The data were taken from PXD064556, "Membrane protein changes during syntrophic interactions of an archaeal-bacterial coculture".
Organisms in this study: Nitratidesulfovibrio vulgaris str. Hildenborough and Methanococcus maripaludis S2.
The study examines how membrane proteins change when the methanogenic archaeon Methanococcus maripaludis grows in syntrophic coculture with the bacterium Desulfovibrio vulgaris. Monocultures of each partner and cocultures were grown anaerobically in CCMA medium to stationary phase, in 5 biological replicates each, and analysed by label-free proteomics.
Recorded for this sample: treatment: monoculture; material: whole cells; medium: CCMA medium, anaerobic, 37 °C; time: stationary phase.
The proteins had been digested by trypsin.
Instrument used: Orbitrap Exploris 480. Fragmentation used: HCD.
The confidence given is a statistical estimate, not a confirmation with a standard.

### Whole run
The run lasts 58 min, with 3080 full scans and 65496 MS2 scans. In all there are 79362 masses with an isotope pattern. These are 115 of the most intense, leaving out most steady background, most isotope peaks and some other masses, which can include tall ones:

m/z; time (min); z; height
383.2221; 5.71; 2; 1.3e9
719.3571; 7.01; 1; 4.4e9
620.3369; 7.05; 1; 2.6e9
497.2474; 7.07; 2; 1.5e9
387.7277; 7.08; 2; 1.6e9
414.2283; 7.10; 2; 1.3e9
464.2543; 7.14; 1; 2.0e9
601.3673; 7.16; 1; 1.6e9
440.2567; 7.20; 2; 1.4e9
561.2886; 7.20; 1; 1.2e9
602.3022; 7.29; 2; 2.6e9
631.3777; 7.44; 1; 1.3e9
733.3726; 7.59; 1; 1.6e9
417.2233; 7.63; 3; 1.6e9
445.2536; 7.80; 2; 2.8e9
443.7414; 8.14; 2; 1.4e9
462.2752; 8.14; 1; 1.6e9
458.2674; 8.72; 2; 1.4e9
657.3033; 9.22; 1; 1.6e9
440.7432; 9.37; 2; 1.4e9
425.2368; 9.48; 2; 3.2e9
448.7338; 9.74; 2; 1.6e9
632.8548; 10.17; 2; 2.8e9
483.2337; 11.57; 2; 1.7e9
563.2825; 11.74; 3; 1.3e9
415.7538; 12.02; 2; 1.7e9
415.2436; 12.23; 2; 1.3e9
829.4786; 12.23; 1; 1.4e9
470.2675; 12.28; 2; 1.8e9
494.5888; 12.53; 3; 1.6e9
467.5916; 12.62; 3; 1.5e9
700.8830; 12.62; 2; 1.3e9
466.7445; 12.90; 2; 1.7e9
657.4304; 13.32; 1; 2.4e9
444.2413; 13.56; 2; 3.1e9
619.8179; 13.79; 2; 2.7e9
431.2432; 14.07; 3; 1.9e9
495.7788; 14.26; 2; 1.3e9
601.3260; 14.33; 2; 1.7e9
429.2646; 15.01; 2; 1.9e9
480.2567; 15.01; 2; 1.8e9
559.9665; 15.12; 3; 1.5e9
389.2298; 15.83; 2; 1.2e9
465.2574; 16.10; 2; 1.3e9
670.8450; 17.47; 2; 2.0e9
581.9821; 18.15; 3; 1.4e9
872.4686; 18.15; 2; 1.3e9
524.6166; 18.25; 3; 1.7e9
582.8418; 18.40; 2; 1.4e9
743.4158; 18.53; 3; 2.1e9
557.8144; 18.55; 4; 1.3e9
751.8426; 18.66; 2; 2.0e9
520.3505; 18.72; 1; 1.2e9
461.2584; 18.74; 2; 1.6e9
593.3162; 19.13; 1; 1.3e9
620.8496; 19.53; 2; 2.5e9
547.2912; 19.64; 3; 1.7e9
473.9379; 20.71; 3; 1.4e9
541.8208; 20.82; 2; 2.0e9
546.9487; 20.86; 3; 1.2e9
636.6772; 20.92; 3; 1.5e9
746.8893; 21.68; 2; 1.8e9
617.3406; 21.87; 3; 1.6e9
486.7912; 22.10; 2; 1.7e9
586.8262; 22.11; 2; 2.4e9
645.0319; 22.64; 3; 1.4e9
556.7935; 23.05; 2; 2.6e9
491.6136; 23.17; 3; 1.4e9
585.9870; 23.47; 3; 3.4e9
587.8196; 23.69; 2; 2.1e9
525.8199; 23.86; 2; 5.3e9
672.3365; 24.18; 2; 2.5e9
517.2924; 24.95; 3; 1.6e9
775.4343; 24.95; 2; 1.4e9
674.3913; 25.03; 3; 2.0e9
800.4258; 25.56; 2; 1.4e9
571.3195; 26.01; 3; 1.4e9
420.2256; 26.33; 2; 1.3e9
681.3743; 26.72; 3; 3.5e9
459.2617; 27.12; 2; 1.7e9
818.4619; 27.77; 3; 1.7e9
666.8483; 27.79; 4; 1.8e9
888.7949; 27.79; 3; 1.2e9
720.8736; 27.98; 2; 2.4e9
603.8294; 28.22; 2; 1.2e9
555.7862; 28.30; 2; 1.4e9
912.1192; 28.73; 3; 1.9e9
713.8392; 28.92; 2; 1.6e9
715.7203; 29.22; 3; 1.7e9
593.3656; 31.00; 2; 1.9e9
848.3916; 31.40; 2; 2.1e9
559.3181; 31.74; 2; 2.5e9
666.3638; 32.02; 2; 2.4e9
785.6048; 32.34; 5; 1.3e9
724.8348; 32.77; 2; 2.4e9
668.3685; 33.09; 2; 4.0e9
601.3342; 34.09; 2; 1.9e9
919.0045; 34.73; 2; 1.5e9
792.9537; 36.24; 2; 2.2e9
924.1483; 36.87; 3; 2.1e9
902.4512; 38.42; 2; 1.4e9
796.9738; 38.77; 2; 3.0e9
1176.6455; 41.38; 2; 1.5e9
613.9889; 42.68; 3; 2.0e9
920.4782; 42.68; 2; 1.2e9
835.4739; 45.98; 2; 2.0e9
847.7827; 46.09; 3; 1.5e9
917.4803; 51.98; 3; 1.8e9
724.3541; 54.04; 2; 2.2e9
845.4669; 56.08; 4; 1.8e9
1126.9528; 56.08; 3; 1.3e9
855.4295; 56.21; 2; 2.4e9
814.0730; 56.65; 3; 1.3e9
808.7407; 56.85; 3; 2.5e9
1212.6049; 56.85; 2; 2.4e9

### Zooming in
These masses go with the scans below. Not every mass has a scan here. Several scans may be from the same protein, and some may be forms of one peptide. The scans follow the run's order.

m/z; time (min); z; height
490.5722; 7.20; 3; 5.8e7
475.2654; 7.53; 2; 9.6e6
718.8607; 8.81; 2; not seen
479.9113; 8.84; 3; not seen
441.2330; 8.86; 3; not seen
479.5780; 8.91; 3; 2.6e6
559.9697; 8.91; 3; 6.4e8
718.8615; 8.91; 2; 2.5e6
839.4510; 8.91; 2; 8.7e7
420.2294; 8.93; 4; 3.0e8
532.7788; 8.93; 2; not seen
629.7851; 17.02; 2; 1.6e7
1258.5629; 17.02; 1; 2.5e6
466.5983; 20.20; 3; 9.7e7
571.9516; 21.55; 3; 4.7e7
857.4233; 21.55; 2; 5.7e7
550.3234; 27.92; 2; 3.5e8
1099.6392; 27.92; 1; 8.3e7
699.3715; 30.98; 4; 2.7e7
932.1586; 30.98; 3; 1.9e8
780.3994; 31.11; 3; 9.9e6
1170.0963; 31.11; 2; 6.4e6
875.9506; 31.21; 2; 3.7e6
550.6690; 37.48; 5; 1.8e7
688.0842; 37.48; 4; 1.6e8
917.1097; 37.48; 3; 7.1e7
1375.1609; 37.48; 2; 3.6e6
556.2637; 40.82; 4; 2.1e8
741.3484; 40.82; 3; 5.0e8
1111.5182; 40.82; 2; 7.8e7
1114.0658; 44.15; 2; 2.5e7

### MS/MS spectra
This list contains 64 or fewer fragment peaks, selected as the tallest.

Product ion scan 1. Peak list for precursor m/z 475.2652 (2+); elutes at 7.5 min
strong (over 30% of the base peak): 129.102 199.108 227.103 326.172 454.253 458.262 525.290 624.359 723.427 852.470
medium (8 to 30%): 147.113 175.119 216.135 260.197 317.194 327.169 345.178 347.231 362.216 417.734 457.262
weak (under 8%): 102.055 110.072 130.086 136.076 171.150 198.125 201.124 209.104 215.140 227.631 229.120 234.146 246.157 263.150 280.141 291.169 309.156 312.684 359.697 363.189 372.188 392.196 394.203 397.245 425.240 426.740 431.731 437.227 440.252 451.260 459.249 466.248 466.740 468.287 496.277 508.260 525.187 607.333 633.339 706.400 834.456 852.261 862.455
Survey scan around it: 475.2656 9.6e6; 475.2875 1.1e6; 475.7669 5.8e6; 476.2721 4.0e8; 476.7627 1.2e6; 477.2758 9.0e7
Shortlist: {"PEVVAHAAR": "99%"}
Peaks accounted for:
y1: 175.12
y2: 246.16
y3: 317.19
y4: 454.25
y4++: 227.63
y5: 525.29
y5++: 263.15
y6: 624.36
y6++: 312.68
y7: 723.43
y7++: 362.22
y8: 852.47
y8++: 426.74
b2: 227.10
b3: 326.17
b4: 425.24
b5: 496.28
b6: 633.34
y4-NH3: 437.23
y5-NH3: 508.26
y6-NH3: 607.33
y7-NH3: 706.40
y8-H2O: 834.46
y8-H2O++: 417.73
a2: 199.11
a4: 397.25
EV-CO internal: 201.12
AH internal: 209.10
EV internal: 229.12
AHA internal: 280.14
imm(E): 102.06
imm(H): 110.07

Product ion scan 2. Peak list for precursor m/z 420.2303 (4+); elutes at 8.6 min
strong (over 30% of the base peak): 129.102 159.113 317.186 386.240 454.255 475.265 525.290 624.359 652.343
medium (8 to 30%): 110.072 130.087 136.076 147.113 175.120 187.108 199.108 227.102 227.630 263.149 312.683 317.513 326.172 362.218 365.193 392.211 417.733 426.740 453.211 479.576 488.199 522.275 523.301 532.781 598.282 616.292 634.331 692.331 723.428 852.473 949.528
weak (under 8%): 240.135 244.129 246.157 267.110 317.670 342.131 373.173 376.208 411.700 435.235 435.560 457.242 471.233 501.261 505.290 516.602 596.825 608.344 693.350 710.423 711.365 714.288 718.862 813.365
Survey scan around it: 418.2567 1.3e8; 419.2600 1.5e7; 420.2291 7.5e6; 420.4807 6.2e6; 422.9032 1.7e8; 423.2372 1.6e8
Against scan 1, the neutral mass is about 728.38 Da heavier. The peaks in common include scan 1's y5, y5++, y6, y6++, y7, y7++, y8 and y8++.
Shortlist: {"IKDEKDPEVVAHAAR": "99%"}
Peaks accounted for:
y1: 175.12
y2: 246.16
y4: 454.26
y4++: 227.63
y5: 525.29
y5++: 263.15
y6: 624.36
y6++: 312.68
y7: 723.43
y7++: 362.22
y8: 852.47
y8++: 426.74
y9: 949.53
y9++: 475.27
y10++: 532.78
y11++: 596.83
y13++: 718.86
y13+++: 479.58
y14+++: 522.28
b6++: 365.19
y8-H2O++: 417.73
y12-H2O++: 652.34
b6-H2O: 711.37
PE-CO internal: 199.11
PE internal: 227.10
KD internal: 244.13
PEV internal: 326.17
DPE internal: 342.13
KDE internal: 373.17
DEKD internal: 488.20
imm(H): 110.07

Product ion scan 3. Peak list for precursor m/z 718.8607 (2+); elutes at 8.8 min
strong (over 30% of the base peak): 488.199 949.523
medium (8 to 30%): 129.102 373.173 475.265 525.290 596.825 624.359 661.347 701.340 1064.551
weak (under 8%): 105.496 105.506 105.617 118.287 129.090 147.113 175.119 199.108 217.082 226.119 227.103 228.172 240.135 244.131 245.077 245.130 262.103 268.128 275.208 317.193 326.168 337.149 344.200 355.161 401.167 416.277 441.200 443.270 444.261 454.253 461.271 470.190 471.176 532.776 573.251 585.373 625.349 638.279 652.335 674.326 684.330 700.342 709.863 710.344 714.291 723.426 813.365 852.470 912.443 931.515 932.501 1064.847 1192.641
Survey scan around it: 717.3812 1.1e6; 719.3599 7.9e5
Against scan 2, the neutral mass is about 241.19 Da lighter. Recurring here: scan 2's y5, y6, y7, y8, y9, y9++, y10++ and y11++.
Shortlist: {"DEKDPEVVAHAAR": "99%"}
Peaks accounted for:
y1: 175.12
y3: 317.19
y4: 454.25
y5: 525.29
y6: 624.36
y7: 723.43
y8: 852.47
y9: 949.52
y9++: 475.27
y10: 1064.55
y10++: 532.78
y11: 1192.64
y11++: 596.83
y12++: 661.35
b2: 245.08
b3: 373.17
b4: 488.20
b6: 714.29
b7: 813.37
y9-H2O: 931.52
y9-NH3: 932.50
b3-H2O: 355.16
b4-H2O: 470.19
b4-NH3: 471.18
a2: 217.08
parent-H2O++: 709.86
parent-NH3++: 710.34
PE-CO internal: 199.11
PE internal: 227.10
KD internal: 244.13
DPEV internal: 441.20

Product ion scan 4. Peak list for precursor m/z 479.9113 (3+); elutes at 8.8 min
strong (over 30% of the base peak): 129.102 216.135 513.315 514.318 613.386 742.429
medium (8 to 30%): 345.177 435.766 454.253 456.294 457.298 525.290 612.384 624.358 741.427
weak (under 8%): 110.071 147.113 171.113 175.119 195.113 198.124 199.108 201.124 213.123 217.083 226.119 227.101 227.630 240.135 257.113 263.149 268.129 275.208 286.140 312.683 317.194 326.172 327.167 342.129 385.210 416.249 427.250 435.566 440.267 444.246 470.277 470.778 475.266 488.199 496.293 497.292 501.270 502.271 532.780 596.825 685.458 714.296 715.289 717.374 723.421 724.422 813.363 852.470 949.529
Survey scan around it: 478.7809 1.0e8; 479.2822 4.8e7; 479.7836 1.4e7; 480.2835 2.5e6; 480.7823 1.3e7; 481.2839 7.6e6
Shortlist: {"DEKDPEVVAHAAR isolated at M+1": "99%"}
Peaks accounted for:
y1: 175.12
y3: 317.19
y4: 454.25
y4++: 227.63
y5: 525.29
y5++: 263.15
y6: 624.36
y6++: 312.68
y7: 723.42
y8: 852.47
y9: 949.53
y9++: 475.27
y10++: 532.78
y11++: 596.83
b4: 488.20
b6: 714.30
b7: 813.36
a2: 217.08
a3: 345.18
imm(H): 110.07
y7 isotope: 724.42

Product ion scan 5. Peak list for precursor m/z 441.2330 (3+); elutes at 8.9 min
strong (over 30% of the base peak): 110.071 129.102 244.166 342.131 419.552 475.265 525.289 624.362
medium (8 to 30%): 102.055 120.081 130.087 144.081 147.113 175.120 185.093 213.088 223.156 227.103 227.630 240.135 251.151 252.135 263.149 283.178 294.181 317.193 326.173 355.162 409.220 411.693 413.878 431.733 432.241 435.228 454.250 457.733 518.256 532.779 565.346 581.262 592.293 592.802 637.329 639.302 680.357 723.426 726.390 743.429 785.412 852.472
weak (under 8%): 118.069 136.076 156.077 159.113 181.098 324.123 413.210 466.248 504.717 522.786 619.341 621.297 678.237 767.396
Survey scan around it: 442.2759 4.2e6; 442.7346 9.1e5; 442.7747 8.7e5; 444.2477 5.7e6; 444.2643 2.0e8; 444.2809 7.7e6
Compared with scan 3, the neutral mass is about 115.03 Da lighter. Shared peaks include scan 3's y3, y4, y5, y6, y7, y8, y9++ and y10++.
Shortlist: {"EKDPEVVAHAAR": "99%"}
Peaks accounted for:
y1: 175.12
y3: 317.19
y4: 454.25
y4++: 227.63
y5: 525.29
y5++: 263.15
y6: 624.36
y7: 723.43
y8: 852.47
y9++: 475.27
y10++: 532.78
b2-H2O: 240.14
b3-H2O: 355.16
b4-NH3++: 227.10
b5-H2O: 581.26
a1: 102.06
parent-H2O+++: 435.23
PEV internal: 326.17
DPE internal: 342.13
imm(H): 110.07

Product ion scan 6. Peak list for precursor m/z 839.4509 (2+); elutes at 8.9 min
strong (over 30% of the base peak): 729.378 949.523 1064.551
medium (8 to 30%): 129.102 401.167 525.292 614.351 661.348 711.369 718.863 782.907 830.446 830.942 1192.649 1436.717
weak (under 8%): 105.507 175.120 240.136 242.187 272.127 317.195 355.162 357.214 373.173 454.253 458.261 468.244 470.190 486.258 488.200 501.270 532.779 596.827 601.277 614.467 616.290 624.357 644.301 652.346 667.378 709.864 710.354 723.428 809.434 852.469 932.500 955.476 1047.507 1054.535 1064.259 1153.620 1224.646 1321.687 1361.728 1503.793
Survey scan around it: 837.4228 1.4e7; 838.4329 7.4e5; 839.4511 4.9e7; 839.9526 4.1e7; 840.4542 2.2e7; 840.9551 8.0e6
Same neutral mass as scan 2, in a different charge state and at about the same time. Recurring here: that scan's y5, y6, y7, y8, y9, y10++, y11++ and y13++.
Shortlist: {"IKDEKDPEVVAHAAR": "99%"}
Peaks accounted for:
y1: 175.12
y3: 317.20
y4: 454.25
y5: 525.29
y6: 624.36
y7: 723.43
y8: 852.47
y9: 949.52
y10: 1064.55
y10++: 532.78
y11: 1192.65
y11++: 596.83
y12: 1321.69
y12++: 661.35
y13: 1436.72
y13++: 718.86
y14++: 782.91
b2: 242.19
b3: 357.21
b4: 486.26
b5: 614.35
b6: 729.38
b8: 955.48
b9: 1054.54
b10: 1153.62
b11: 1224.65
b14: 1503.79
y9-NH3: 932.50
y12-H2O++: 652.35
y13-H2O++: 709.86
y13-NH3++: 710.35
b4-H2O: 468.24
b6-H2O: 711.37
a4: 458.26
parent-H2O++: 830.45
parent-NH3++: 830.94
KDE-H2O internal: 355.16
KDE internal: 373.17
DEKD internal: 488.20
KDEK internal: 501.27

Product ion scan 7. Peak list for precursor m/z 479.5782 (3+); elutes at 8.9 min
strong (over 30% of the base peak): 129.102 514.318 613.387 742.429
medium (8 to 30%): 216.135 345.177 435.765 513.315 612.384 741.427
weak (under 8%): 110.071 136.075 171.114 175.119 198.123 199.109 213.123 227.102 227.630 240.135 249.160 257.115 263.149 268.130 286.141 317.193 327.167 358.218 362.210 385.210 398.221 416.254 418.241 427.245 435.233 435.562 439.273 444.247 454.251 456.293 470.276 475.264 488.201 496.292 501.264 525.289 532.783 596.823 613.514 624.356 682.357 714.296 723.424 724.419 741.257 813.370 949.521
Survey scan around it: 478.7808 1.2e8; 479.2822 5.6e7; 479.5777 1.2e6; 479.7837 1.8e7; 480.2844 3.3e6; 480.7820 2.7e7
Same neutral mass as scan 3, in a different charge state and at about the same time. Recurring here: scan 3's y4, y5, y6, y7, y9, y9++, y10++ and y11++.
Shortlist: {"DEKDPEVVAHAAR": "90%"}
Peaks accounted for:
y1: 175.12
y3: 317.19
y4: 454.25
y4++: 227.63
y5: 525.29
y5++: 263.15
y6: 624.36
y7: 723.42
y7++: 362.21
y9: 949.52
y9++: 475.26
y10++: 532.78
y11++: 596.82
y11+++: 398.22
b4: 488.20
b6: 714.30
b7: 813.37
a3: 345.18
imm(H): 110.07
Likely interfering peptide: SKEVGPAIR, charge 2, m/z 478.78; its peaks: b2 216.14, b4 444.25, y4 456.29, b5 501.26, y5 513.32, y6 612.38, y7 741.43

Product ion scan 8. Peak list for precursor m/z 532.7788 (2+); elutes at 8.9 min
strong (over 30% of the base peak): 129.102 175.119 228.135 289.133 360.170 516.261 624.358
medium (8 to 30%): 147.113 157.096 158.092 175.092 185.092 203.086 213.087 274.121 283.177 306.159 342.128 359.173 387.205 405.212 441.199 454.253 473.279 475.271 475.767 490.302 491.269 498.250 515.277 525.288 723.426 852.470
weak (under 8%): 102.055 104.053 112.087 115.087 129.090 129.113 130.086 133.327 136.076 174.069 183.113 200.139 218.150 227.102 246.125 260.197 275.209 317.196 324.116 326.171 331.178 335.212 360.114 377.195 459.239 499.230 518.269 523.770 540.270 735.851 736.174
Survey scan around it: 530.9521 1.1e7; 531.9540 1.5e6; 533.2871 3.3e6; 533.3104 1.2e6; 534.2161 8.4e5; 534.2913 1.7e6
Relative to scan 1, the neutral mass is about 115.03 Da heavier. Shared peaks include that scan's y1, y3, y4, y5, y6, y7 and y8. Shifted by that mass: scan 1's b2 to 342.13 (b3 here), b3 to 441.20 (b4 here), b4 to 540.27 (b5 here).
Shortlist: {"DPEVVAHAAR": "99%"}
Peaks accounted for:
y1: 175.12
y3: 317.20
y4: 454.25
y5: 525.29
y6: 624.36
y7: 723.43
y8: 852.47
y9++: 475.27
b2: 213.09
b3: 342.13
b4: 441.20
b5: 540.27
y1-NH3: 158.09
b3-H2O: 324.12
a2: 185.09
parent-H2O++: 523.77
PEV internal: 326.17
imm(E): 102.06
imm(R-NH3): 112.09
imm(R): 129.11

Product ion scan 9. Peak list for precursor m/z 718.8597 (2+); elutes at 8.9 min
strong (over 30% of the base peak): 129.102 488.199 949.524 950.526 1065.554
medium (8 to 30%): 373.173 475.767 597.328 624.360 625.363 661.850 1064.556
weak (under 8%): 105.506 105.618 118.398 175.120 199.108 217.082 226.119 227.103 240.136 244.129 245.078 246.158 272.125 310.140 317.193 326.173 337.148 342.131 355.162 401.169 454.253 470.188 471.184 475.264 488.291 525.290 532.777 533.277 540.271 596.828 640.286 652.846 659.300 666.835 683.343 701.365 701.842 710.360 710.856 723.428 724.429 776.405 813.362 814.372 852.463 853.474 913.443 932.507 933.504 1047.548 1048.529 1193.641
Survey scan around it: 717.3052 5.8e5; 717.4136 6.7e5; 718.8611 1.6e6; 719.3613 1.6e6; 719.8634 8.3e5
The same precursor as scan 3 and at about the same time. Recurring here: scan 3's y6, y7, y8, y9, y9++, y10, y10++ and y11++.
Shortlist: {"DEKDPEVVAHAAR": "99%"}
Peaks accounted for:
y1: 175.12
y2: 246.16
y3: 317.19
y4: 454.25
y5: 525.29
y6: 624.36
y7: 723.43
y8: 852.46
y9: 949.52
y9++: 475.26
y10: 1064.56
y10++: 532.78
y11++: 596.83
b2: 245.08
b3: 373.17
b4: 488.20
b7: 813.36
y9-NH3: 932.51
b3-H2O: 355.16
b4-H2O: 470.19
a2: 217.08
PEV internal: 326.17
DPE internal: 342.13

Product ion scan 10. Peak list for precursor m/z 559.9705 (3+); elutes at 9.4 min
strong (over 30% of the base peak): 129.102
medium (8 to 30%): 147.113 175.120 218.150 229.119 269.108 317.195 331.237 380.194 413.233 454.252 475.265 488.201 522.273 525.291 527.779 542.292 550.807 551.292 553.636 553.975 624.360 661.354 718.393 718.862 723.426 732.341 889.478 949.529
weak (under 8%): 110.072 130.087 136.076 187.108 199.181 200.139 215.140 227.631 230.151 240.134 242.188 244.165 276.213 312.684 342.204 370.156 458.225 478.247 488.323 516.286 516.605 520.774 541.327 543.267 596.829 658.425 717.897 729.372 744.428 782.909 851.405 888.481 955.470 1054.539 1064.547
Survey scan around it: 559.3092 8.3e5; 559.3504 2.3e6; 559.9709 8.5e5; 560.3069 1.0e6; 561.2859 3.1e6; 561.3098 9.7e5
Same neutral mass as scan 2, in a different charge state. The peaks in common include scan 2's y6, y6++, y7, y9, y9++, y11++, y13++ and y14+++.
Shortlist: {"IKDEKDPEVVAHAAR": "99%"}
Peaks accounted for:
y1: 175.12
y3: 317.20
y4: 454.25
y4++: 227.63
y5: 525.29
y6: 624.36
y6++: 312.68
y7: 723.43
y9: 949.53
y9++: 475.27
y10: 1064.55
y11++: 596.83
y12++: 661.35
y13++: 718.86
y14++: 782.91
y14+++: 522.27
b2: 242.19
b6: 729.37
b8: 955.47
b8++: 478.25
b9: 1054.54
b9++: 527.78
parent-H2O+++: 553.98
DEKD internal: 488.20
imm(H): 110.07

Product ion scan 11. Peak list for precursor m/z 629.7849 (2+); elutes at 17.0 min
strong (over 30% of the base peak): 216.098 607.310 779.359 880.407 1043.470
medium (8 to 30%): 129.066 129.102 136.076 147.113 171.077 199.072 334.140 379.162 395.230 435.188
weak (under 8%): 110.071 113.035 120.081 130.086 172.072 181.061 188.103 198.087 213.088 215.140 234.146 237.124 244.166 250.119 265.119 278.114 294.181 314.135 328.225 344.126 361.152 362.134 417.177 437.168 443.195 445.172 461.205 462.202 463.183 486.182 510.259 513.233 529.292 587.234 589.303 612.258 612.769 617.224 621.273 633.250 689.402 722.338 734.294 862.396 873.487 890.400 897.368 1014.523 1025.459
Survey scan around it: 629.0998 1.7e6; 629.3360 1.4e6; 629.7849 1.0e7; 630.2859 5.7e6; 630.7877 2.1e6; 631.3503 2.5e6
Shortlist: {"TNYTGDPDTFK": "99%"}
Peaks accounted for:
y1: 147.11
y2: 294.18
y3: 395.23
y4: 510.26
y5: 607.31
y6: 722.34
y7: 779.36
y8: 880.41
y9: 1043.47
b2: 216.10
b3: 379.16
y1-H2O: 129.10
y1-NH3: 130.09
y5-H2O: 589.30
y8-H2O: 862.40
y9-H2O: 1025.46
y9-H2O++: 513.23
b2-H2O: 198.09
b2-NH3: 199.07
b3-H2O: 361.15
b3-NH3: 362.13
b4-H2O: 462.20
b4-NH3: 463.18
a2: 188.10
parent-NH3++: 621.27
DP internal: 213.09
YT-CO internal: 237.12
NY-CO internal: 250.12
YT internal: 265.12
NY internal: 278.11
PDT internal: 314.14
YTGD internal: 437.17
PDTF internal: 461.21
imm(F): 120.08
imm(Y): 136.08

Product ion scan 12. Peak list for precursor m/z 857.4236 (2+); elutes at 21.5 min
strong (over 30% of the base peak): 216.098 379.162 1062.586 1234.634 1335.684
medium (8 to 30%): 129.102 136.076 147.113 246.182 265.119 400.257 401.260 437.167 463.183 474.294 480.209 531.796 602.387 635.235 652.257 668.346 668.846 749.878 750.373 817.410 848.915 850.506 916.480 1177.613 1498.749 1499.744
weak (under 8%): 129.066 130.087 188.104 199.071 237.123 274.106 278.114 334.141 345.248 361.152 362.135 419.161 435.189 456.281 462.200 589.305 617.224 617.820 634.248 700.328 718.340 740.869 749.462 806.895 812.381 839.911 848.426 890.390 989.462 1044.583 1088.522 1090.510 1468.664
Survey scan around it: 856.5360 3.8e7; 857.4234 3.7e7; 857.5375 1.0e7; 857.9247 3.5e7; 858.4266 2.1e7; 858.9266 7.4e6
Compared with scan 11, the neutral mass is about 455.28 Da heavier. Shared peaks include scan 11's b2, b3 and y1. Moved by the same mass: that scan's y2 to 749.46 (y6 here), y3 to 850.51 (y7 here), y5 to 1062.59 (y9 here), y6 to 1177.61 (y10 here), y7 to 1234.63 (y11 here).
Shortlist: {"TNYTGDPDTFKEVVK": "99%"}
Peaks accounted for:
y1: 147.11
y2: 246.18
y3: 345.25
y4: 474.29
y5: 602.39
y6: 749.46
y7: 850.51
y9: 1062.59
y9++: 531.80
y10: 1177.61
y10++: 589.31
y11: 1234.63
y11++: 617.82
y12: 1335.68
y12++: 668.35
y13: 1498.75
y13++: 749.88
y14++: 806.90
b2: 216.10
b3: 379.16
b4: 480.21
b6: 652.26
b13: 1468.66
y1-H2O: 129.10
y1-NH3: 130.09
y4-H2O: 456.28
y9-H2O: 1044.58
y13-H2O++: 740.87
b2-NH3: 199.07
b3-H2O: 361.15
b3-NH3: 362.14
b4-H2O: 462.20
b4-NH3: 463.18
b6-H2O: 634.25
b6-NH3: 635.24
a2: 188.10
parent-NH3++: 848.92
YT-CO internal: 237.12
YT internal: 265.12
TGD internal: 274.11
NY internal: 278.11
YTGD internal: 437.17
PDTFKE internal: 718.34
imm(Y): 136.08
y12++ isotope: 668.85
y13++ isotope: 750.37
y13 isotope: 1499.74

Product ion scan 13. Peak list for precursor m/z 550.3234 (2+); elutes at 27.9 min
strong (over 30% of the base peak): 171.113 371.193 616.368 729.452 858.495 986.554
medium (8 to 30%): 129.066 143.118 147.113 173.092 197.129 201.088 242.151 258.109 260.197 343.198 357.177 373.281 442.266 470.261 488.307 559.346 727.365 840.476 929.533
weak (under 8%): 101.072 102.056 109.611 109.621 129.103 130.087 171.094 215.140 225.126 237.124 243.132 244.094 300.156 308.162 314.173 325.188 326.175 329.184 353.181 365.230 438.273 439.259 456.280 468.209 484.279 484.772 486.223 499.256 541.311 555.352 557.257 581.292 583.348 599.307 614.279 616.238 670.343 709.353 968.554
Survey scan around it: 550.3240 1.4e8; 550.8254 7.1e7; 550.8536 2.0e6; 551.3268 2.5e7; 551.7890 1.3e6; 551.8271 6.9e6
Shortlist: {"LGAELGADIIK": "99%"}
Peaks accounted for:
y1: 147.11
y2: 260.20
y3: 373.28
y4: 488.31
y5: 559.35
y6: 616.37
y7: 729.45
y7++: 365.23
y8: 858.50
y9: 929.53
y10: 986.55
b2: 171.11
b3: 242.15
b4: 371.19
b5: 484.28
b8: 727.37
y1-H2O: 129.10
y1-NH3: 130.09
y10-H2O++: 484.77
b4-H2O: 353.18
b8-H2O: 709.35
a2: 143.12
a4: 343.20
a5: 456.28
GA-CO internal: 101.07
GA internal: 129.07
AE-CO internal: 173.09
AE internal: 201.09
GAD internal: 244.09
GAE internal: 258.11
ELG internal: 300.16
AEL internal: 314.17
LGAD internal: 357.18
imm(E): 102.06

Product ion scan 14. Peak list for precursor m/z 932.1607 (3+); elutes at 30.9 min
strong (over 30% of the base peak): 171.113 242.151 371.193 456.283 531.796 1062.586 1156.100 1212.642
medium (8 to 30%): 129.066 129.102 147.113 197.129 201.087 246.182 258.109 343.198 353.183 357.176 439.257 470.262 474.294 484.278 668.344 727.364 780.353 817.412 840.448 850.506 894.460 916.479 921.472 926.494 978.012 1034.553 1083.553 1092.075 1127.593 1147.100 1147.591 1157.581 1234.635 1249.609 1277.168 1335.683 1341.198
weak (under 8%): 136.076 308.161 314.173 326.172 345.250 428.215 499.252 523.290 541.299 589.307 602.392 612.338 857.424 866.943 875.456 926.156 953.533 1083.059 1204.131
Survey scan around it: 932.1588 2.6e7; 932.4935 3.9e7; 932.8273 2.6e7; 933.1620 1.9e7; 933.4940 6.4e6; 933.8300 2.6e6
Relative to scan 12, this peptide measures about 1080.63 Da heavier. Shared peaks include scan 12's y5, y7, y9, y9++, y10++, y11, y12 and y12++.
Shortlist: {"LGAELGADIIKTNYTGDPDTFKEVVK": "99%"}
Peaks accounted for:
y1: 147.11
y2: 246.18
y3: 345.25
y4: 474.29
y5: 602.39
y7: 850.51
y9: 1062.59
y9++: 531.80
y10++: 589.31
y11: 1234.64
y12: 1335.68
y12++: 668.34
y15++: 857.42
y16++: 921.47
y17++: 978.01
y18++: 1034.55
y19++: 1092.08
y20++: 1127.59
y21++: 1156.10
y22++: 1212.64
y23++: 1277.17
y24+++: 875.46
y25++: 1341.20
y25+++: 894.46
b2: 171.11
b3: 242.15
b4: 371.19
b5: 484.28
b6: 541.30
b7: 612.34
b8: 727.36
b9: 840.45
b10: 953.53
b17++: 866.94
y1-H2O: 129.10
y4-H2O: 456.28
y19-H2O++: 1083.06
y19-NH3++: 1083.55
y21-H2O++: 1147.10
y21-NH3++: 1147.59
y22-NH3++: 1204.13
b4-H2O: 353.18
b6-H2O: 523.29
a4: 343.20
parent-H2O+++: 926.16
GA internal: 129.07
AE internal: 201.09
GAE internal: 258.11
AEL internal: 314.17
LGAD internal: 357.18
imm(Y): 136.08
parent-H2O+++ isotope: 926.49

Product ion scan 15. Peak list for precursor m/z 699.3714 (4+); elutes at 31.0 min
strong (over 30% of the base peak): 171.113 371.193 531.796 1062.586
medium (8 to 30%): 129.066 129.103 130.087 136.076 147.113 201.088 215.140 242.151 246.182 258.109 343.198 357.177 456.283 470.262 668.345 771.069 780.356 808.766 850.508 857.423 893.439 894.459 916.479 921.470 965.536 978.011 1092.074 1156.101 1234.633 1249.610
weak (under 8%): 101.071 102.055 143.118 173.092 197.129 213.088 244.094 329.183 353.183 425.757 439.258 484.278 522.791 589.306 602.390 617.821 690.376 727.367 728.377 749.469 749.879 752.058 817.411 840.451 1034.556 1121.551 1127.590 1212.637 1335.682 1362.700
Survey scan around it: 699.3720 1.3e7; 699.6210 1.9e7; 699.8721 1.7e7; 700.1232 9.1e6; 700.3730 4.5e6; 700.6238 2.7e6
The same neutral mass as scan 14, in a different charge state and at about the same time. Recurring here: scan 14's y16++, y17++, y18++, y19++, y20++, y21++, y22++ and y25+++.
Shortlist: {"LGAELGADIIKTNYTGDPDTFKEVVK": "99%"}
Peaks accounted for:
y1: 147.11
y2: 246.18
y5: 602.39
y7: 850.51
y7++: 425.76
y8: 965.54
y9: 1062.59
y9++: 531.80
y10++: 589.31
y11: 1234.63
y11++: 617.82
y12: 1335.68
y12++: 668.35
y13++: 749.88
y15++: 857.42
y16++: 921.47
y17++: 978.01
y18++: 1034.56
y19++: 1092.07
y19+++: 728.38
y20++: 1127.59
y20+++: 752.06
y21++: 1156.10
y21+++: 771.07
y22++: 1212.64
y22+++: 808.77
y25+++: 894.46
b2: 171.11
b3: 242.15
b4: 371.19
b5: 484.28
b8: 727.37
b9: 840.45
b23+++: 817.41
y1-H2O: 129.10
y1-NH3: 130.09
y4-H2O: 456.28
y9-H2O++: 522.79
b4-H2O: 353.18
a2: 143.12
a4: 343.20
GA-CO internal: 101.07
GA internal: 129.07
AE-CO internal: 173.09
AE internal: 201.09
DP internal: 213.09
GAD internal: 244.09
GAE internal: 258.11
LGAD internal: 357.18
imm(E): 102.06
imm(Y): 136.08

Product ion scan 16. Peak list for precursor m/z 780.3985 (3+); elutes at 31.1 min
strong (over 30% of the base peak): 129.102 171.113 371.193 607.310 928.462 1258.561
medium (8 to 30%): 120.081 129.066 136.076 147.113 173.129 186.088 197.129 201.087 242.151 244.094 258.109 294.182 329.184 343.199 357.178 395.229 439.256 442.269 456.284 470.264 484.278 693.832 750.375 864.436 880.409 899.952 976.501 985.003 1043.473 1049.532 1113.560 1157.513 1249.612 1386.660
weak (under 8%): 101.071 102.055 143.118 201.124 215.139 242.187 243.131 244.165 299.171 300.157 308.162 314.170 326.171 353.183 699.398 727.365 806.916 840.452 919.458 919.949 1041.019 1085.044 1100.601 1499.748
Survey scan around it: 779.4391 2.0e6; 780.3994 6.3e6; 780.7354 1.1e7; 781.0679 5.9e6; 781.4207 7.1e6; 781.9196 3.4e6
Relative to scan 15, this peptide measures about 455.28 Da lighter. Recurring here: scan 15's b2, b3, b4, b5, b8, b9 and y1. Shifted by that mass, divided by the ion's charge: that scan's y7 to 395.23 (y3 here), y9 to 607.31 (y5 here), y12 to 880.41 (y8 here), y16++ to 693.83 (y12++ here), y17++ to 750.38 (y13++ here).
Shortlist: {"LGAELGADIIKTNYTGDPDTFK": "99%"}
Peaks accounted for:
y1: 147.11
y2: 294.18
y3: 395.23
y5: 607.31
y8: 880.41
y9: 1043.47
y10: 1157.51
y11: 1258.56
y12: 1386.66
y12++: 693.83
y13: 1499.75
y13++: 750.38
y14++: 806.92
y15++: 864.44
y16++: 899.95
y17++: 928.46
y18++: 985.00
y19++: 1049.53
y20++: 1085.04
y21++: 1113.56
b2: 171.11
b3: 242.15
b4: 371.19
b5: 484.28
b8: 727.37
b9: 840.45
y1-H2O: 129.10
y17-H2O++: 919.46
y17-NH3++: 919.95
y19-NH3++: 1041.02
b4-H2O: 353.18
a2: 143.12
a4: 343.20
a5: 456.28
GA-CO internal: 101.07
GA internal: 129.07
AE internal: 201.09
IK internal: 242.19
GAD internal: 244.09
GAE internal: 258.11
ELG internal: 300.16
AEL internal: 314.17
LGAD internal: 357.18
imm(E): 102.06
imm(F): 120.08
imm(Y): 136.08

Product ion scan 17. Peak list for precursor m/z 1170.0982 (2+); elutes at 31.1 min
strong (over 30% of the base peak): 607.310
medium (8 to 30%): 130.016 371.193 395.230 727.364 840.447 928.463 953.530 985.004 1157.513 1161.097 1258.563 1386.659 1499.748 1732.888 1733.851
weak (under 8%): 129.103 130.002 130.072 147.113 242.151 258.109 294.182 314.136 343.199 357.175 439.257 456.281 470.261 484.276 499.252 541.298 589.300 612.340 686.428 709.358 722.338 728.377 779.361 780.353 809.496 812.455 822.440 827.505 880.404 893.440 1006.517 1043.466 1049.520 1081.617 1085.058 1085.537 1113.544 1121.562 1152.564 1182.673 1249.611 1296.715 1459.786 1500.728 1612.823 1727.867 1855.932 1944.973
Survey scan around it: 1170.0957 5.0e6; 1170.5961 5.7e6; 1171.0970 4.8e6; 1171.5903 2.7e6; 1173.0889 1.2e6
Same neutral mass as scan 16, in a different charge state and at about the same time. Shared peaks include scan 16's y11, y12, y13, y17++, y18++, y19++, y20++ and y21++.
Shortlist: {"LGAELGADIIKTNYTGDPDTFK": "99%"}
Peaks accounted for:
y1: 147.11
y2: 294.18
y3: 395.23
y5: 607.31
y6: 722.34
y7: 779.36
y8: 880.40
y9: 1043.47
y10: 1157.51
y11: 1258.56
y12: 1386.66
y13: 1499.75
y14: 1612.82
y15: 1727.87
y17: 1855.93
y17++: 928.46
y18++: 985.00
y19++: 1049.52
y20++: 1085.06
y21++: 1113.54
b3: 242.15
b4: 371.19
b5: 484.28
b6: 541.30
b7: 612.34
b8: 727.36
b9: 840.45
b10: 953.53
b11: 1081.62
b12: 1182.67
b13: 1296.72
b14: 1459.79
b17: 1732.89
b19: 1944.97
y1-H2O: 129.10
y5-H2O: 589.30
b8-H2O: 709.36
b9-H2O: 822.44
a4: 343.20
a5: 456.28
a9: 812.46
parent-H2O++: 1161.10
GAE internal: 258.11
PDT internal: 314.14

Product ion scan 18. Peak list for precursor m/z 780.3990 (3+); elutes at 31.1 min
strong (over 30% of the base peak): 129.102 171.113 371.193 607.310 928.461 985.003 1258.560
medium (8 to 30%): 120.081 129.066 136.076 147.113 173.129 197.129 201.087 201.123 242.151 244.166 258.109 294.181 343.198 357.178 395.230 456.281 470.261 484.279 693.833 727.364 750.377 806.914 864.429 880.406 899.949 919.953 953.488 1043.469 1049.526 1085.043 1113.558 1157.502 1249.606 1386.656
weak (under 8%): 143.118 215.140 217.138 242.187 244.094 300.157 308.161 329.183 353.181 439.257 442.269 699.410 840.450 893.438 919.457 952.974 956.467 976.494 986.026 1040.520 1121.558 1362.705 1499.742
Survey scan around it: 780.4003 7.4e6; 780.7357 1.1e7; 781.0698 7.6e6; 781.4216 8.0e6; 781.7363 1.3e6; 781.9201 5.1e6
The same precursor as scan 16 and at about the same time. Recurring here: scan 16's y14++, y15++, y16++, y17++, y18++, y19++, y20++ and y21++.
Shortlist: {"LGAELGADIIKTNYTGDPDTFK": "99%"}
Peaks accounted for:
y1: 147.11
y2: 294.18
y3: 395.23
y5: 607.31
y8: 880.41
y9: 1043.47
y11: 1258.56
y12: 1386.66
y12++: 693.83
y13: 1499.74
y13++: 750.38
y14++: 806.91
y15++: 864.43
y16++: 899.95
y17++: 928.46
y18++: 985.00
y19++: 1049.53
y20++: 1085.04
y21++: 1113.56
b2: 171.11
b3: 242.15
b4: 371.19
b5: 484.28
b8: 727.36
b9: 840.45
y1-H2O: 129.10
y17-H2O++: 919.46
y17-NH3++: 919.95
y18-NH3++: 976.49
y19-H2O++: 1040.52
b4-H2O: 353.18
a2: 143.12
a4: 343.20
a5: 456.28
GA internal: 129.07
AE internal: 201.09
IK internal: 242.19
GAD internal: 244.09
GAE internal: 258.11
ELG internal: 300.16
LGAD internal: 357.18
imm(F): 120.08
imm(Y): 136.08

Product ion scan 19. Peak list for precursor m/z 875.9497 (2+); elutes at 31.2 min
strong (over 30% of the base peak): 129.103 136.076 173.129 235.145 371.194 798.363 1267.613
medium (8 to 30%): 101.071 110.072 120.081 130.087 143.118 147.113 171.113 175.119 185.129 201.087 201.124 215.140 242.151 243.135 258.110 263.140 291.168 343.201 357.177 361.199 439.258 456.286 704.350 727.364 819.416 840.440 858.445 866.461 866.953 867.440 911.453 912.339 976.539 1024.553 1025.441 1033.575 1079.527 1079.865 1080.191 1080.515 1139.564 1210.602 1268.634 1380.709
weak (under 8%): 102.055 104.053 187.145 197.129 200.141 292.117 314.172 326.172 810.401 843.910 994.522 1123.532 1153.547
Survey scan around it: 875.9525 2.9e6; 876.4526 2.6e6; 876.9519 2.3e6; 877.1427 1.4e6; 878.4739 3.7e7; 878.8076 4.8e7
Compared with scan 16, this peptide measures about 588.29 Da lighter. Shared peaks include scan 16's b2, b3, b4, b8 and b9. Shifted by that mass, divided by the ion's charge: that scan's y8 to 292.12 (y3 here), y12 to 798.36 (y7 here), y13 to 911.45 (y8 here), y21++ to 819.42 (y16++ here).
Shortlist: {"LGAELGADIIKTNYTGD": "99%"}
Peaks accounted for:
y3: 292.12
y7: 798.36
y8: 911.45
y10: 1139.56
y11: 1210.60
y12: 1267.61
y13: 1380.71
y16++: 819.42
b2: 171.11
b3: 242.15
b4: 371.19
b8: 727.36
b9: 840.44
y16-H2O++: 810.40
a2: 143.12
a4: 343.20
parent-H2O++: 866.95
parent-NH3++: 867.44
GAE internal: 258.11
AEL internal: 314.17
LGAD internal: 357.18
imm(E): 102.06
imm(Y): 136.08

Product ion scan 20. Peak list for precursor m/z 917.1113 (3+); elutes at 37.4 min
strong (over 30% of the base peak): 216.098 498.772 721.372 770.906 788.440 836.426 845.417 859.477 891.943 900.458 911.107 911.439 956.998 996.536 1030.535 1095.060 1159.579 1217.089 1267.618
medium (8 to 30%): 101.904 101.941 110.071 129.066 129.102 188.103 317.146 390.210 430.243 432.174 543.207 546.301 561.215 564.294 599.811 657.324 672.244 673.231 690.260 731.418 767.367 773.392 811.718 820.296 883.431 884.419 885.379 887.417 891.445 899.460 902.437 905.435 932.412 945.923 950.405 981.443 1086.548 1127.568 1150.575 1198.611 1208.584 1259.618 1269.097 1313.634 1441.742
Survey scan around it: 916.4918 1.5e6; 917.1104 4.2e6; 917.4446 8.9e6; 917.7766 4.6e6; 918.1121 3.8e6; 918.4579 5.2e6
Shortlist: {"TNTDEEFLQMVKDAMHAGGKGVASGR": "99%"}
Peaks accounted for:
y4: 390.21
y6: 546.30
y8: 731.42
y9: 788.44
y10: 859.48
y10++: 430.24
y11: 996.54
y11++: 498.77
y12: 1127.57
y12++: 564.29
y13: 1198.61
y13++: 599.81
y14: 1313.63
y14++: 657.32
y15: 1441.74
y15++: 721.37
y16++: 770.91
y17++: 836.43
y18++: 900.46
y19++: 957.00
y20++: 1030.54
y21++: 1095.06
y22++: 1159.58
y23++: 1217.09
y24++: 1267.62
y24+++: 845.42
y25+++: 883.43
b2: 216.10
b3: 317.15
b4: 432.17
b5: 561.22
b6: 690.26
b8: 950.41
b16++: 945.92
b17++: 981.44
y18-H2O++: 891.45
y18-NH3++: 891.94
y21-NH3++: 1086.55
y22-H2O++: 1150.58
y23-NH3++: 1208.58
b5-H2O: 543.21
b6-H2O: 672.24
b6-NH3: 673.23
b7-NH3: 820.30
a2: 188.10
parent-H2O+++: 911.11
parent-NH3+++: 911.44
AG internal: 129.07
imm(H): 110.07

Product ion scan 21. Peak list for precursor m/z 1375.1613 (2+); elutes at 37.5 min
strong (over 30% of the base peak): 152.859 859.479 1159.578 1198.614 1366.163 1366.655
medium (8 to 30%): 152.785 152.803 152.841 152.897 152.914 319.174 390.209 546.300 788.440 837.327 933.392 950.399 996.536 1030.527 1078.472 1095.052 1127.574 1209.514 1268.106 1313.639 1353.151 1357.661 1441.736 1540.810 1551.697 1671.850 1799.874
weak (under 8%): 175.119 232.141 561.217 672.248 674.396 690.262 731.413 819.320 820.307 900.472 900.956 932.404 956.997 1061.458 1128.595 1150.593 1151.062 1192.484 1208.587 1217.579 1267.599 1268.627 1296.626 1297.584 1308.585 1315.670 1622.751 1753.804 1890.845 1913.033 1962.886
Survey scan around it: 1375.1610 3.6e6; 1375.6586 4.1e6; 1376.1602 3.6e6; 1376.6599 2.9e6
Same neutral mass as scan 20, at another charge and at about the same time. Shared peaks include that scan's y13, y14, y15, y19++, y20++, y21++, y22++ and y24++.
Shortlist: {"TNTDEEFLQMVKDAMHAGGKGVASGR": "99%"}
Peaks accounted for:
y1: 175.12
y2: 232.14
y3: 319.17
y4: 390.21
y6: 546.30
y7: 674.40
y8: 731.41
y9: 788.44
y10: 859.48
y11: 996.54
y12: 1127.57
y13: 1198.61
y14: 1313.64
y15: 1441.74
y16: 1540.81
y17: 1671.85
y19++: 957.00
y20++: 1030.53
y21++: 1095.05
y22++: 1159.58
y24++: 1267.60
b5: 561.22
b6: 690.26
b7: 837.33
b8: 950.40
b9: 1078.47
b10: 1209.51
b11: 1308.59
b13: 1551.70
b14: 1622.75
b15: 1753.80
b16: 1890.85
y14-NH3: 1296.63
y22-NH3++: 1151.06
y23-NH3++: 1208.59
b6-H2O: 672.25
b7-H2O: 819.32
b7-NH3: 820.31
b8-H2O: 932.40
b8-NH3: 933.39
b9-NH3: 1061.46
b10-NH3: 1192.48
parent-H2O++: 1366.16
parent-NH3++: 1366.66
y24++ isotope: 1268.11

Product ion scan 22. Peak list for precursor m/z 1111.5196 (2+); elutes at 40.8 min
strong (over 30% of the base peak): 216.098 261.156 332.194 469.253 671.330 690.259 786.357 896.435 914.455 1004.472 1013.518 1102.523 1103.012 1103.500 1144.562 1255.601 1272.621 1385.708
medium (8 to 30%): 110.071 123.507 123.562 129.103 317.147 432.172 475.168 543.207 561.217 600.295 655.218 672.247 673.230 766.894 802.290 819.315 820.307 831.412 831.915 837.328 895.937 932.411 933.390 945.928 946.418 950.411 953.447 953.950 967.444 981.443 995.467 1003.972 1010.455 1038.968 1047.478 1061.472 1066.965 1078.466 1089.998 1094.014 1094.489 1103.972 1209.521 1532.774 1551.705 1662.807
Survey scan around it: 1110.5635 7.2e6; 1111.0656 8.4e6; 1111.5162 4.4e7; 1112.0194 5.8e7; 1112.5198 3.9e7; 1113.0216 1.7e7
Compared with scan 21, the neutral mass is about 527.28 Da lighter. Recurring here: that scan's b5, b6, b7, b8, b9, b10 and b13. Shifted by that mass: that scan's y9 to 261.16 (y3 here), y10 to 332.19 (y4 here), y11 to 469.25 (y5 here), y12 to 600.30 (y6 here), y13 to 671.33 (y7 here).
Shortlist: {"TNTDEEFLQMVKDAMHAGGK": "99%"}
Peaks accounted for:
y3: 261.16
y4: 332.19
y5: 469.25
y6: 600.30
y7: 671.33
y8: 786.36
y9: 914.46
y10: 1013.52
y11: 1144.56
y12: 1272.62
y13: 1385.71
y14: 1532.77
y14++: 766.89
y15++: 831.41
y16++: 895.94
y17++: 953.45
y18++: 1003.97
b2: 216.10
b3: 317.15
b4: 432.17
b5: 561.22
b6: 690.26
b7: 837.33
b8: 950.41
b9: 1078.47
b10: 1209.52
b13: 1551.71
b16++: 945.93
b17++: 981.44
y1-H2O: 129.10
y9-H2O: 896.44
y12-NH3: 1255.60
y18-NH3++: 995.47
b5-H2O: 543.21
b6-H2O: 672.25
b6-NH3: 673.23
b7-H2O: 819.32
b7-NH3: 820.31
b8-NH3: 933.39
parent-NH3++: 1103.01
TDEE internal: 475.17
imm(H): 110.07
y15++ isotope: 831.92
y17++ isotope: 953.95
y18++ isotope: 1004.47

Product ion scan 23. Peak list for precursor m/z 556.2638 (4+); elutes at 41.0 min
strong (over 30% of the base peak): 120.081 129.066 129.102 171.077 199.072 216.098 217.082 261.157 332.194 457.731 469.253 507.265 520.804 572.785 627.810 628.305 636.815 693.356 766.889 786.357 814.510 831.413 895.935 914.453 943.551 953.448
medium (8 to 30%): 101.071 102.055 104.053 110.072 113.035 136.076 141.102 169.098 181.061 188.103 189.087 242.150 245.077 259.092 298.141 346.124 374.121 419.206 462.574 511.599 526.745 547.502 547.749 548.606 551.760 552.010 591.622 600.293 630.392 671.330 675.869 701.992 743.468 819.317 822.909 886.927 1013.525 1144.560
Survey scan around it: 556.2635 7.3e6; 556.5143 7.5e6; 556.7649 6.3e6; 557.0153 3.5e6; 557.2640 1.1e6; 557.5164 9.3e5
Same neutral mass as scan 22, in a different charge state and at about the same time. The peaks in common include that scan's y8, y9, y10, y11, y14++, y15++, y16++ and y17++.
Shortlist: {"TNTDEEFLQMVKDAMHAGGK": "99%"}
Peaks accounted for:
y3: 261.16
y4: 332.19
y5: 469.25
y6: 600.29
y7: 671.33
y8: 786.36
y9: 914.45
y9++: 457.73
y10: 1013.53
y10++: 507.27
y11: 1144.56
y11++: 572.79
y12++: 636.82
y13++: 693.36
y13+++: 462.57
y14++: 766.89
y14+++: 511.60
y15++: 831.41
y16++: 895.94
y17++: 953.45
b2: 216.10
y1-H2O: 129.10
y12-H2O++: 627.81
y12-NH3++: 628.31
y16-H2O++: 886.93
b2-NH3: 199.07
b7-H2O: 819.32
a2: 188.10
parent-H2O++++: 551.76
parent-NH3++++: 552.01
AG internal: 129.07
TD-CO internal: 189.09
TD internal: 217.08
LQ internal: 242.15
DE internal: 245.08
EE internal: 259.09
TDE internal: 346.12
DEE internal: 374.12
imm(Q): 101.07
imm(E): 102.06
imm(M): 104.05
imm(H): 110.07
imm(F): 120.08

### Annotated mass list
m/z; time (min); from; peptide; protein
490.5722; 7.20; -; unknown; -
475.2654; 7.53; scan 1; PEVVAHAAR; aroA'
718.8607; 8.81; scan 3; DEKDPEVVAHAAR; aroA'
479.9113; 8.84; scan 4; DEKDPEVVAHAAR isolated at M+1; aroA'
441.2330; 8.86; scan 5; EKDPEVVAHAAR; aroA'
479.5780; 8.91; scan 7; DEKDPEVVAHAAR; aroA'
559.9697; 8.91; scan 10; IKDEKDPEVVAHAAR; aroA'
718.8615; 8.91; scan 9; DEKDPEVVAHAAR; aroA'
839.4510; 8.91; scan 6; IKDEKDPEVVAHAAR; aroA'
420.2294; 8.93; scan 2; IKDEKDPEVVAHAAR; aroA'
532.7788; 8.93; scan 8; DPEVVAHAAR; aroA'
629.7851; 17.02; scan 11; TNYTGDPDTFK; aroA'
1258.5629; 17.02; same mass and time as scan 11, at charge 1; TNYTGDPDTFK; aroA'
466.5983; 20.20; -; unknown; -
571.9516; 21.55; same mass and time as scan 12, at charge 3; TNYTGDPDTFKEVVK; aroA'
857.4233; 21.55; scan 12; TNYTGDPDTFKEVVK; aroA'
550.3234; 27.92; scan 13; LGAELGADIIK; aroA'
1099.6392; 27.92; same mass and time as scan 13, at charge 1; LGAELGADIIK; aroA'
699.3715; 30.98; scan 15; LGAELGADIIKTNYTGDPDTFKEVVK; aroA'
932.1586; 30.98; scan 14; LGAELGADIIKTNYTGDPDTFKEVVK; aroA'
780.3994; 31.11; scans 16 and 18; LGAELGADIIKTNYTGDPDTFK; aroA'
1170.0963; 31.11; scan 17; LGAELGADIIKTNYTGDPDTFK; aroA'
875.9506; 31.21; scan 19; LGAELGADIIKTNYTGD; aroA'
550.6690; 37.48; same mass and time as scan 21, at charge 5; TNTDEEFLQMVKDAMHAGGKGVASGR; aroA'
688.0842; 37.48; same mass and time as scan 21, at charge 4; TNTDEEFLQMVKDAMHAGGKGVASGR; aroA'
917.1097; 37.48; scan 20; TNTDEEFLQMVKDAMHAGGKGVASGR; aroA'
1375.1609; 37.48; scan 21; TNTDEEFLQMVKDAMHAGGKGVASGR; aroA'
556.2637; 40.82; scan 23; TNTDEEFLQMVKDAMHAGGK; aroA'
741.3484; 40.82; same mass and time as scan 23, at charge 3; TNTDEEFLQMVKDAMHAGGK; aroA'
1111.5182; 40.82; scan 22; TNTDEEFLQMVKDAMHAGGK; aroA'
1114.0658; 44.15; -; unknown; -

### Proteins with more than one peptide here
- Scans 1, 2, 3, 4, 5, 6, 7, 8, 9, 10, 11, 12, 13, 14, 15, 16, 17, 18, 19, 20, 21, 22 and 23: 13 peptides of 2-amino-3,7-dideoxy-D-threo-hept-6-ulosonate synthase (aroA', Q6LZE3). These scans cover residues 159-199 and 213-238 of its 272 residues.